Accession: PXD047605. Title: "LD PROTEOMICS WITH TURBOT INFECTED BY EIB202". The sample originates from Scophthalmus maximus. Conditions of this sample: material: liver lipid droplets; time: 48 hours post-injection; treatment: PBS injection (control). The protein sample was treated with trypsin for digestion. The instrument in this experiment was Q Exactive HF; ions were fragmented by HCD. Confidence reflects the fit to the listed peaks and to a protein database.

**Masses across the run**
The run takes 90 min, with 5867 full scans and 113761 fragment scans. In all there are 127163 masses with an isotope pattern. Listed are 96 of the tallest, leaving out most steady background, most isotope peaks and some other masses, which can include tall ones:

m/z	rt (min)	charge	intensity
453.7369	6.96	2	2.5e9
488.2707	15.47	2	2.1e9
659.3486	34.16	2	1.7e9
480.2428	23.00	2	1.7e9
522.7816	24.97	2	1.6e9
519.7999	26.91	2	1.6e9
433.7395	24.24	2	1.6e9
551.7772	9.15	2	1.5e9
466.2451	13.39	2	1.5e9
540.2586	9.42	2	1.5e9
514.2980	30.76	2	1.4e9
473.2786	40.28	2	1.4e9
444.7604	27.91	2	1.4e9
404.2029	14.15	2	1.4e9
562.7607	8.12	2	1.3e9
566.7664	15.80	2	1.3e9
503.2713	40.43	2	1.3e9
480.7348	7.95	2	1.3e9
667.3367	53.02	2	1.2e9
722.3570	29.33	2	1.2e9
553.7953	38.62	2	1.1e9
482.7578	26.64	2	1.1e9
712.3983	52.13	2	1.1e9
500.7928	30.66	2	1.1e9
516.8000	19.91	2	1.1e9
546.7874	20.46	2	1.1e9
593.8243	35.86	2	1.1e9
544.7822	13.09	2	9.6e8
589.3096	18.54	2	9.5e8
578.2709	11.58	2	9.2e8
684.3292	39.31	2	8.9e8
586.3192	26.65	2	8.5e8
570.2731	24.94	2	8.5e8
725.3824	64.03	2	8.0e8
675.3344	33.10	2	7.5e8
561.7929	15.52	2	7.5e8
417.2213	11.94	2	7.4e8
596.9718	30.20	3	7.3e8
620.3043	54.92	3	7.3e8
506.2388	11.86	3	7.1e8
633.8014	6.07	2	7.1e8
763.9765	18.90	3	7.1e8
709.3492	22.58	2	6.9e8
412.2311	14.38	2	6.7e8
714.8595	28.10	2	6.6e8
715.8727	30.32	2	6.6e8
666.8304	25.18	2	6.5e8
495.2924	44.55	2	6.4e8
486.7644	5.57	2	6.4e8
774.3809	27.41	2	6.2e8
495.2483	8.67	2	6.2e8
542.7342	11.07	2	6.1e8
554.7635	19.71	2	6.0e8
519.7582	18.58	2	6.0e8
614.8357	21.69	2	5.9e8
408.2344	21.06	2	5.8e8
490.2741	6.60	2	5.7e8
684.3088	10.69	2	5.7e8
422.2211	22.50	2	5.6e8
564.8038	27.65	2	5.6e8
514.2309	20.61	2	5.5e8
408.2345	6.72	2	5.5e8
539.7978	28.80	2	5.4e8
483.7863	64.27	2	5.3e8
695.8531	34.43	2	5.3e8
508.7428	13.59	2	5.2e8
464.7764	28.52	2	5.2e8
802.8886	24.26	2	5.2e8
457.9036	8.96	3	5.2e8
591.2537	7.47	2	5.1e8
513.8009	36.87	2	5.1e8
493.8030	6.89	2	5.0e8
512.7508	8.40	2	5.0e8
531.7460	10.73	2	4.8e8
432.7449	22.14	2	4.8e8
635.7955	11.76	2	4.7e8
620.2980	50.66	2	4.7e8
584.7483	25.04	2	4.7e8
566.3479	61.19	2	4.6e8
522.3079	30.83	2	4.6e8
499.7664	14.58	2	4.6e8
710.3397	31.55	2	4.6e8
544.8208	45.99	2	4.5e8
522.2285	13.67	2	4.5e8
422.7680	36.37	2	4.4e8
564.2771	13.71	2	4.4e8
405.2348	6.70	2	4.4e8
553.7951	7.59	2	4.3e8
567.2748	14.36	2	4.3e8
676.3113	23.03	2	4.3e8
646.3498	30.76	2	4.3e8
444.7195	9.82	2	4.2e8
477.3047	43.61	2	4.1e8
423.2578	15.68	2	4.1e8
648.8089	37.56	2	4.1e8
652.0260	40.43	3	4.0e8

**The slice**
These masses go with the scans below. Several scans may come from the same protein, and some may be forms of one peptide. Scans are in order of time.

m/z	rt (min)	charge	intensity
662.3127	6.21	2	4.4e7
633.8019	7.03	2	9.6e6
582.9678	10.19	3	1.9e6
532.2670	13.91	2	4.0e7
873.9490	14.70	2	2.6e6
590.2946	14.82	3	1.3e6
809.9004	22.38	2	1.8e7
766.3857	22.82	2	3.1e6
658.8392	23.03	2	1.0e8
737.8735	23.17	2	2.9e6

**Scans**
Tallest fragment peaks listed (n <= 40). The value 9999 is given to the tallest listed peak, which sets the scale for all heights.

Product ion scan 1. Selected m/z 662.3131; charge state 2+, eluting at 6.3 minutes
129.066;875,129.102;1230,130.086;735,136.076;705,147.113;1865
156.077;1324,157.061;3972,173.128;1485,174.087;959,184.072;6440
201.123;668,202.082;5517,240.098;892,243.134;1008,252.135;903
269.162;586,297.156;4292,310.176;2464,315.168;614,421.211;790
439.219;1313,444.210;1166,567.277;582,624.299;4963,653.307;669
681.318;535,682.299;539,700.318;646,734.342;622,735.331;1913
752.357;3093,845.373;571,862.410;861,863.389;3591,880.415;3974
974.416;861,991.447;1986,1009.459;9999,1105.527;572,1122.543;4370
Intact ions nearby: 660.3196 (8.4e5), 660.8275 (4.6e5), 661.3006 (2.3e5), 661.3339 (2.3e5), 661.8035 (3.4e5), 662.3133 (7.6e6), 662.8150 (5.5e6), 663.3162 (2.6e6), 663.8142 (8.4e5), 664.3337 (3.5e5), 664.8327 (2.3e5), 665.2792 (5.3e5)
Best hit: (+57.02)-GSIEQQGQEYK
P(correct): 70%
Other candidates: none
Fragment annotation: y8 (1009.46), b2-H2O (184.07), b2 (202.08), y5 (624.30), y9 (1122.54), b3-H2O (297.16), y7 (880.42), y7-NH3 (863.39), y6 (752.36), y2 (310.18), y8-H2O (991.45), y6-NH3 (735.33), y1 (147.11), int(SI-CO) (173.13), y3 (439.22), y1-H2O (129.10), b4 (444.21), int(IE) (243.13), a2 (174.09), y7-H2O (862.41), y3-H2O (421.21), y1-NH3 (130.09), imm. Y (136.08), p-H2O^2+ (653.31), int(SI) (201.12), y6-H2O (734.34), b3 (315.17), y4 (567.28)

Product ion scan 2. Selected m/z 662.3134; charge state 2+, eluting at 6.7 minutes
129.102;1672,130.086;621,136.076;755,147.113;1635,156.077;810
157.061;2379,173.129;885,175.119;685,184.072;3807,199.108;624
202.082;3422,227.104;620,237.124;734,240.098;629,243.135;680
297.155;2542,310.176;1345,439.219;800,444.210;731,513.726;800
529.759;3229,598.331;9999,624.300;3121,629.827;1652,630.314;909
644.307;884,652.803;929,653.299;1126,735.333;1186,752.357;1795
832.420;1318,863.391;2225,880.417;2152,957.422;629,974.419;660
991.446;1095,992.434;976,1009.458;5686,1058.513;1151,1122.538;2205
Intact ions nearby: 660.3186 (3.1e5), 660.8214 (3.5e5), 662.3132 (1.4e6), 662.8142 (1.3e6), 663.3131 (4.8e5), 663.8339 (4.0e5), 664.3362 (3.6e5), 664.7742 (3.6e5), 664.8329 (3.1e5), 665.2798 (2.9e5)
Best hit: (+57.02)-GSIEQQGQEYK
P(correct): 70%
Other candidates: none
Fragment annotation: y8 (1009.46), b2-H2O (184.07), b2 (202.08), y5 (624.30), b3-H2O (297.16), y7-NH3 (863.39), y9 (1122.54), y7 (880.42), y6 (752.36), y1-H2O (129.10), y1 (147.11), y2 (310.18), y6-NH3 (735.33), y8-H2O (991.45), y8-NH3 (992.43), y3 (439.22), imm. Y (136.08), b4 (444.21), int(IE) (243.14), y1-NH3 (130.09)

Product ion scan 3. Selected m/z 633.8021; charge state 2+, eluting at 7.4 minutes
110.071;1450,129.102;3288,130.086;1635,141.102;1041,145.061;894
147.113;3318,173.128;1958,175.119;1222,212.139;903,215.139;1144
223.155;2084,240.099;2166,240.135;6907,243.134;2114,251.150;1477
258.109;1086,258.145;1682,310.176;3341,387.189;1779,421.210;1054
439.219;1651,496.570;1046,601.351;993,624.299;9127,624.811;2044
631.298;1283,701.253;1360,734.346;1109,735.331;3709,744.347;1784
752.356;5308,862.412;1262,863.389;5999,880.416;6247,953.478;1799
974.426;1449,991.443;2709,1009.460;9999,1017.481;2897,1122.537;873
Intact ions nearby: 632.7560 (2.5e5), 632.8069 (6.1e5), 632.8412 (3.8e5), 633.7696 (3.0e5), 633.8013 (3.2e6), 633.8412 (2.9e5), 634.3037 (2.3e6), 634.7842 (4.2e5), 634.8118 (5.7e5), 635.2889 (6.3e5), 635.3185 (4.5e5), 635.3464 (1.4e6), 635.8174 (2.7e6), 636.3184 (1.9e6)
Best hit: GSIEQQGQEYK
P(correct): 99%
Other candidates: none
Fragment annotation: y8 (1009.46), y5 (624.30), b3-H2O (240.14), y7 (880.42), y7-NH3 (863.39), y6 (752.36), y6-NH3 (735.33), y2 (310.18), y1 (147.11), y1-H2O (129.10), y8-H2O (991.44), int(EQ-H2O) (240.10), int(IE) (243.13), b4 (387.19), b3 (258.15), y3 (439.22), y1-NH3 (130.09), y7-H2O (862.41), int(IE-CO) (215.14), y6-H2O (734.35), int(EQ) (258.11), y3-H2O (421.21), b2 (145.06), y9 (1122.54)

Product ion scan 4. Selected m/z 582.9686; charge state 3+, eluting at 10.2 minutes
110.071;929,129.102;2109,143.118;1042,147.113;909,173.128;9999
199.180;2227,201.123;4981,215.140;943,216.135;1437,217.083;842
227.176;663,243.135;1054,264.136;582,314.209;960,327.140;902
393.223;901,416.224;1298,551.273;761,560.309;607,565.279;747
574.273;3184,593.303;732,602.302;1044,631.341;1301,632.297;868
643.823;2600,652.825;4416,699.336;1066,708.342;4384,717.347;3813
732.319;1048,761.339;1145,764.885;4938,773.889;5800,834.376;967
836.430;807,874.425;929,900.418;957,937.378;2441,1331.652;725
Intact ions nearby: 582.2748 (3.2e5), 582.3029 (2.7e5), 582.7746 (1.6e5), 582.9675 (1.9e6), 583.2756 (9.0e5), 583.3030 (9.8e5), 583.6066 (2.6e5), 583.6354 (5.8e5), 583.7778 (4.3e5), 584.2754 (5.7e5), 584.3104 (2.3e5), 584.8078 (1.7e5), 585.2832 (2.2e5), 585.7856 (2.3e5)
Best hit: SLLETEESRPVGTGGSK
P(correct): 90%
Other candidates: none
Fragment annotation: a2 (173.13), y15^2+ (773.89), b2 (201.12), y15-H2O^2+ (764.89), y13^2+ (652.83), y14-H2O^2+ (708.34), y14^2+ (717.35), y13-H2O^2+ (643.82), int(LL-CO) (199.18), y1-H2O (129.10), y2-H2O (216.14), int(LE) (243.14), y12^2+ (602.30), b3 (314.21), int(LE-CO) (215.14), y1 (147.11), int(ES) (217.08), int(LL) (227.18)

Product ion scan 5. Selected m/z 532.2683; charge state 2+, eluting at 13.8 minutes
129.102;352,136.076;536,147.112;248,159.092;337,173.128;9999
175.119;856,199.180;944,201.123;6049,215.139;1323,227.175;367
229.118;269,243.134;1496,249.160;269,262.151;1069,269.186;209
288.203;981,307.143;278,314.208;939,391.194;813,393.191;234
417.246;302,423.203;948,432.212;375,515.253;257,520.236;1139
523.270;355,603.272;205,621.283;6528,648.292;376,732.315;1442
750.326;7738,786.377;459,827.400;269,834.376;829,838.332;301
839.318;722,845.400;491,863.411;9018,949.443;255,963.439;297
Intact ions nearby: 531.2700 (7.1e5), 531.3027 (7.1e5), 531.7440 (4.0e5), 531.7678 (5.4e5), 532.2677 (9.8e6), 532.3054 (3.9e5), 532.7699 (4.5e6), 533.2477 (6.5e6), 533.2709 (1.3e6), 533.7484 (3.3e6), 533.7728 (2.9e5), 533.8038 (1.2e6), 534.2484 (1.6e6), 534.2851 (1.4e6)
Relative to scan 4, this peptide measures about 683.36 Da lighter. Shared peaks include scan 4's b2 and b3. Shifted by that mass, divided by the ion's charge: that scan's y15^2+ to 432.21 (y7^2+ here).
Best hit: SLLETEESR
P(correct): 99%
Other candidates: none
Fragment annotation: a2 (173.13), y7 (863.41), y6 (750.33), y5 (621.28), b2 (201.12), int(LE) (243.13), y6-H2O (732.32), int(LE-CO) (215.14), y4 (520.24), y2 (262.15), y7-H2O^2+ (423.20), int(LL-CO) (199.18), b3 (314.21), y1 (175.12), y3 (391.19), y7-H2O (845.40), y7^2+ (432.21), int(LL) (227.18), y5-H2O (603.27)

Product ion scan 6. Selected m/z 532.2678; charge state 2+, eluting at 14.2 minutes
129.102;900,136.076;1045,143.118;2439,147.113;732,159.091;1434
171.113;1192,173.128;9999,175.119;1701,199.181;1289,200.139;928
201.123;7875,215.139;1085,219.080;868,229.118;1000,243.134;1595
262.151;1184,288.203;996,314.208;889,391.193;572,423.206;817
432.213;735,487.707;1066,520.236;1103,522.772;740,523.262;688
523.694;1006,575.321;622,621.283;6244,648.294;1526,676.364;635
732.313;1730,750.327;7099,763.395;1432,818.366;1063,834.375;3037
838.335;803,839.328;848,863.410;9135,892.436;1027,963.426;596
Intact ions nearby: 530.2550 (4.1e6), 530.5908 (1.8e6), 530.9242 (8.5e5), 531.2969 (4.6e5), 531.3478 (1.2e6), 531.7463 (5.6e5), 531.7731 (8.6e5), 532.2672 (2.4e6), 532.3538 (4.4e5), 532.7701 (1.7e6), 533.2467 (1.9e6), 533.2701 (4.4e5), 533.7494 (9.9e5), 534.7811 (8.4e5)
Same precursor as scan 5 and at about the same time. Shared peaks include scan 5's y1, y2, y3, y4, y5, y6, y7 and y7^2+.
Best hit: SLLETEESR
P(correct): 99%
Other candidates: none
Fragment annotation: a2 (173.13), y7 (863.41), b2 (201.12), y6 (750.33), y5 (621.28), y6-H2O (732.31), y1 (175.12), int(LE) (243.13), y2 (262.15), y4 (520.24), int(LE-CO) (215.14), b3 (314.21), y7-H2O^2+ (423.21), y7^2+ (432.21), p-H2O^2+ (523.26), y3 (391.19)

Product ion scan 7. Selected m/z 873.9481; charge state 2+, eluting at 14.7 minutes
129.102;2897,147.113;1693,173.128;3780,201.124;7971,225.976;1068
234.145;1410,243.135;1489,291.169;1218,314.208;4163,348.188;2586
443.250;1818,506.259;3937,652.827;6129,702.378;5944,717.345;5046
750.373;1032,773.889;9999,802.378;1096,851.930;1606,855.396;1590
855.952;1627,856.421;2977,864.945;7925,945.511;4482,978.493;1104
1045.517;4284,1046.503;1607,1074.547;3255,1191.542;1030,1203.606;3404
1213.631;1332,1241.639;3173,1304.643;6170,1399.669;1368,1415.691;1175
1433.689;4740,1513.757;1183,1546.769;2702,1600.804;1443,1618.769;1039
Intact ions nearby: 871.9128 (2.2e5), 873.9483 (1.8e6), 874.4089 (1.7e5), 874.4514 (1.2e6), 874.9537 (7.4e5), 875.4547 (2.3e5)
Same neutral mass as scan 4, at another charge, but 5 min later. The peaks in common include that scan's b2, b3, y1, y13^2+, y14^2+ and y15^2+.
Best hit: SLLETEESRPVGTGGSK
P(correct): 99%
Other candidates: none
Fragment annotation: y15^2+ (773.89), b2 (201.12), p-H2O^2+ (864.95), y13 (1304.64), y13^2+ (652.83), y8 (702.38), y14^2+ (717.35), y14 (1433.69), y10 (945.51), b9 (1045.52), b3 (314.21), y6 (506.26), a2 (173.13), y12 (1203.61), y11 (1074.55), b11 (1241.64), y1-H2O (129.10), y15 (1546.77), y4 (348.19), b4 (443.25), y1 (147.11), int(LE) (243.14), y2 (234.15), y3 (291.17), b15 (1513.76), y14-H2O (1415.69), b7 (802.38)

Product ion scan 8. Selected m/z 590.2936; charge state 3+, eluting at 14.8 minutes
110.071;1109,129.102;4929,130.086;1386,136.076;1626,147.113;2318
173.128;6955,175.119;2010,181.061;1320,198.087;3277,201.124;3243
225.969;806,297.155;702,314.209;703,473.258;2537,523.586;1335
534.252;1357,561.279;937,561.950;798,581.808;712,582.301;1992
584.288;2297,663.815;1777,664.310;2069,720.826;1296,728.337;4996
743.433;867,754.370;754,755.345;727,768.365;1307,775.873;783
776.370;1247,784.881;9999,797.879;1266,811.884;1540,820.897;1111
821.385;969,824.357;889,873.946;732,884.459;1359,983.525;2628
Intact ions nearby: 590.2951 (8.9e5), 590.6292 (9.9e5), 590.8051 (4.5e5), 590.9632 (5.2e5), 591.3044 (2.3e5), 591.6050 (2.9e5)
Best hit: SLLETEESRPVGTGGSK + a sodium ion in place of a proton (+21.982 Da) (site open)
P(correct): 40%
Other candidates: none
Fragment annotation: y15^2+ (784.88), a2 (173.13), y14^2+ (728.34), y1-H2O (129.10), b2 (201.12), y10^2+ (473.26), y1 (147.11), p-H2O^3+ (584.29), y13^2+ (663.82), b16^2+ (811.88), y1-NH3 (130.09), b9^2+ (534.25), y15^3+ (523.59), b15^2+ (768.37), y15-NH3^2+ (776.37), y16^3+ (561.28), b7 (824.36), y15-H2O^2+ (775.87), b3 (314.21)

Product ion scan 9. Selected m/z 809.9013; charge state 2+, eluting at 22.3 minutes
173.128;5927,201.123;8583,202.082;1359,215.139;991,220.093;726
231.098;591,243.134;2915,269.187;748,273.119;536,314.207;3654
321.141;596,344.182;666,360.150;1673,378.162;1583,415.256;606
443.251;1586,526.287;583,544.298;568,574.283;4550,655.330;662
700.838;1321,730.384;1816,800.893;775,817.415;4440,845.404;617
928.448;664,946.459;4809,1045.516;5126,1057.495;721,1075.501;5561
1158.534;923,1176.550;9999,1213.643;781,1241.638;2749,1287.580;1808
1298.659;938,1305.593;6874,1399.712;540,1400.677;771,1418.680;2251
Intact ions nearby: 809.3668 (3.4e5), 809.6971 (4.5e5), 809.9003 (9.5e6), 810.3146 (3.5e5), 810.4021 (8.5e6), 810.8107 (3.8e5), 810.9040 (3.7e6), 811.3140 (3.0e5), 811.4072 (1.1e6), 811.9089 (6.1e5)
Relative to scan 7, this peptide measures about 128.09 Da lighter. Shared peaks include that scan's b2, b3, b4, b9 and b11. Shifted by that mass: that scan's y4 to 220.09 (y3 here), y6 to 378.16 (y5 here), y8 to 574.28 (y7 here), y10 to 817.42 (y9 here), y11 to 946.46 (y10 here).
Best hit: SLLETEESRPVGTGGS
P(correct): 99%
Other candidates: none
Fragment annotation: y12 (1176.55), b2 (201.12), y13 (1305.59), a2 (173.13), y11 (1075.50), b9 (1045.52), y10 (946.46), y7 (574.28), y9 (817.42), b3 (314.21), int(LE) (243.13), b11 (1241.64), y14 (1418.68), y8 (730.38), y13-H2O (1287.58), y5-H2O (360.15), b4 (443.25), y5 (378.16), y3-H2O (202.08), y14-H2O^2+ (700.84), int(LE-CO) (215.14), b12 (1298.66), y12-H2O (1158.53), a11 (1213.64), p-H2O^2+ (800.89), y14-H2O (1400.68), y3 (220.09), y11-H2O (1057.50), int(LET) (344.18), y10-H2O (928.45), b6-H2O (655.33), a4 (415.26), y4 (321.14), int(ET) (231.10), b5-H2O (526.29), b5 (544.30), b13 (1399.71), int(GTGG) (273.12)

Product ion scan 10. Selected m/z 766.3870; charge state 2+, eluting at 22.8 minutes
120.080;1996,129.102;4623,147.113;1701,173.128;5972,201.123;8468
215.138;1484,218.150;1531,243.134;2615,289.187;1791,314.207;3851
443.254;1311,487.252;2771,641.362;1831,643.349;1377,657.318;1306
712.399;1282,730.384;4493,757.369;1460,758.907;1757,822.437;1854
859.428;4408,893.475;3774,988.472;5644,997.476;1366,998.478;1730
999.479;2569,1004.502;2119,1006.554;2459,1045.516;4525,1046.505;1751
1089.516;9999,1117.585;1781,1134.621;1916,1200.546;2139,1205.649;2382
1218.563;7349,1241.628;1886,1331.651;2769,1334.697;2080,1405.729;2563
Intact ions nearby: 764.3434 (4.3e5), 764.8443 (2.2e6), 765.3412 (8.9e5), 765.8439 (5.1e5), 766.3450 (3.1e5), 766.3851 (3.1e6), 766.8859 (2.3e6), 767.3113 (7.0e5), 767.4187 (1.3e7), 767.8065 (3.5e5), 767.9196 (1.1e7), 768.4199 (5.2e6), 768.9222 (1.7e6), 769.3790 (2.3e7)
Compared with scan 9, this peptide measures about 87.03 Da lighter. Recurring here: scan 9's b2, b3, b4, b9 and b11. Shifted by that mass: scan 9's y7 to 487.25 (y6 here), y8 to 643.35 (y7 here), y9 to 730.38 (y8 here), y10 to 859.43 (y9 here), y11 to 988.47 (y10 here).
Best hit: SLLETEESRPVGTGG
P(correct): 99%
Other candidates: none
Fragment annotation: y11 (1089.52), b2 (201.12), y12 (1218.56), a2 (173.13), y10 (988.47), b9 (1045.52), y8 (730.38), y9 (859.43), b3 (314.21), y6 (487.25), y13 (1331.65), int(LE) (243.13), y12-H2O (1200.55), b11 (1241.63), int(LE-CO) (215.14), p-H2O^2+ (757.37), y7 (643.35), b4 (443.25), y13-H2O^2+ (657.32)

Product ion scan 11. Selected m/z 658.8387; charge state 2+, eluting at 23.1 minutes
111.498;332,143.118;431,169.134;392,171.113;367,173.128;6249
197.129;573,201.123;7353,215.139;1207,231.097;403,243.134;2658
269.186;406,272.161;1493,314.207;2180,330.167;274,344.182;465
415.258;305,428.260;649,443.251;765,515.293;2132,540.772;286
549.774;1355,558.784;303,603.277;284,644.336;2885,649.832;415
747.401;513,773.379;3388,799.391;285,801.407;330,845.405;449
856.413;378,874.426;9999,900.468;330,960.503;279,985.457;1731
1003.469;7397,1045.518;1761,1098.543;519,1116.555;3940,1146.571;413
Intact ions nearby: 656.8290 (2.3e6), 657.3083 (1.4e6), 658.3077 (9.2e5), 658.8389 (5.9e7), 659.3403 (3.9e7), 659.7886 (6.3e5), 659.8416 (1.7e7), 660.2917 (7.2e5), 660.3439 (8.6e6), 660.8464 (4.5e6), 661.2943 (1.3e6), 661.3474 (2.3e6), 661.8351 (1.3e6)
Relative to scan 10, the neutral mass is about 215.10 Da lighter. The peaks in common include scan 10's b2, b3, b4 and b9. Shifted by that mass: scan 10's y6 to 272.16 (y3 here), y7 to 428.26 (y4 here), y8 to 515.29 (y5 here), y9 to 644.34 (y6 here), y10 to 773.38 (y7 here).
Best hit: SLLETEESRPVG
P(correct): 99%
Other candidates: none
Fragment annotation: y8 (874.43), y9 (1003.47), b2 (201.12), a2 (173.13), y10 (1116.56), y7 (773.38), y6 (644.34), int(LE) (243.13), b3 (314.21), y5 (515.29), b9 (1045.52), y9-H2O (985.46), y3 (272.16), y10-H2O^2+ (549.77), int(LE-CO) (215.14), b4 (443.25), y4 (428.26), int(PV) (197.13), y10-H2O (1098.54), int(LET) (344.18), p-H2O^2+ (649.83), int(ET) (231.10), int(PV-CO) (169.13), y8-H2O (856.41), a4 (415.26), y10^2+ (558.78)

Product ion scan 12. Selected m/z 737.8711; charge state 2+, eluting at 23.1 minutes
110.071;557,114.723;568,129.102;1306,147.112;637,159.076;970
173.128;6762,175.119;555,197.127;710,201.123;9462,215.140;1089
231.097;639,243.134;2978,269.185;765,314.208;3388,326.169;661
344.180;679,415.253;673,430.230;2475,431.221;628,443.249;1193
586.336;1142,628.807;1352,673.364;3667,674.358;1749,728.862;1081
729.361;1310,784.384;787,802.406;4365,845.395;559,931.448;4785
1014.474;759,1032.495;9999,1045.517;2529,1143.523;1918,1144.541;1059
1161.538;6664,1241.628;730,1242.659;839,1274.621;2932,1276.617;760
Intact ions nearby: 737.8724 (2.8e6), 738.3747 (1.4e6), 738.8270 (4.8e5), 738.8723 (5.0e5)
Compared with scan 10, the neutral mass is about 57.03 Da lighter. The peaks in common include scan 10's b2, b3, b4, b9 and b11. Shifted by that mass: that scan's y6 to 430.23 (y5 here), y8 to 673.36 (y7 here), y9 to 802.41 (y8 here), y10 to 931.45 (y9 here), y11 to 1032.50 (y10 here).
Best hit: SLLETEESRPVGTG
P(correct): 99%
Other candidates: none
Fragment annotation: y10 (1032.50), b2 (201.12), a2 (173.13), y11 (1161.54), y9 (931.45), y8 (802.41), y7 (673.36), b3 (314.21), int(LE) (243.13), y12 (1274.62), b9 (1045.52), y5 (430.23), y11-H2O (1143.52), y12-H2O^2+ (628.81), p-NH3^2+ (729.36), b4 (443.25), y6 (586.34), int(LE-CO) (215.14), p-H2O^2+ (728.86), y2-H2O (159.08), b11 (1241.63), int(PV) (197.13), int(LET) (344.18), a4 (415.25), int(LET-H2O) (326.17), int(ET) (231.10)

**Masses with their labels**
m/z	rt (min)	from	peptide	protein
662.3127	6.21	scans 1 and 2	(+57.02)-GSIEQQGQEYK (uncertain)	krt94 (or a close relative), if the peptide is right
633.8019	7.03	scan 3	GSIEQQGQEYK	krt94 (or a close relative)
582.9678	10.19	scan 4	SLLETEESRPVGTGGSK	krt94 (or a close relative)
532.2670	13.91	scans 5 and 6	SLLETEESR	krt94 (or a close relative)
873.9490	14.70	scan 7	SLLETEESRPVGTGGSK	krt94 (or a close relative)
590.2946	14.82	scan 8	SLLETEESRPVGTGGSK + a sodium ion in place of a proton (+21.982 Da) (site open) (only a guess)	krt94 (or a close relative), if the peptide is right
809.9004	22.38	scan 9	SLLETEESRPVGTGGS	krt94 (or a close relative)
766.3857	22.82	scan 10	SLLETEESRPVGTGG	krt94 (or a close relative)
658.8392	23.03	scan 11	SLLETEESRPVG	krt94 (or a close relative)
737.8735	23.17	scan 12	SLLETEESRPVGTG	krt94 (or a close relative)

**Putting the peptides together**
- Scans 3, 4, 5, 6, 7, 9, 10, 11 and 12: 7 peptides of Keratin 93 (krt94, A0A6A4SY98). These scans cover residues 354-364 and 382-398 of its 410 residues. Scans 1, 2 and 8 may belong here too.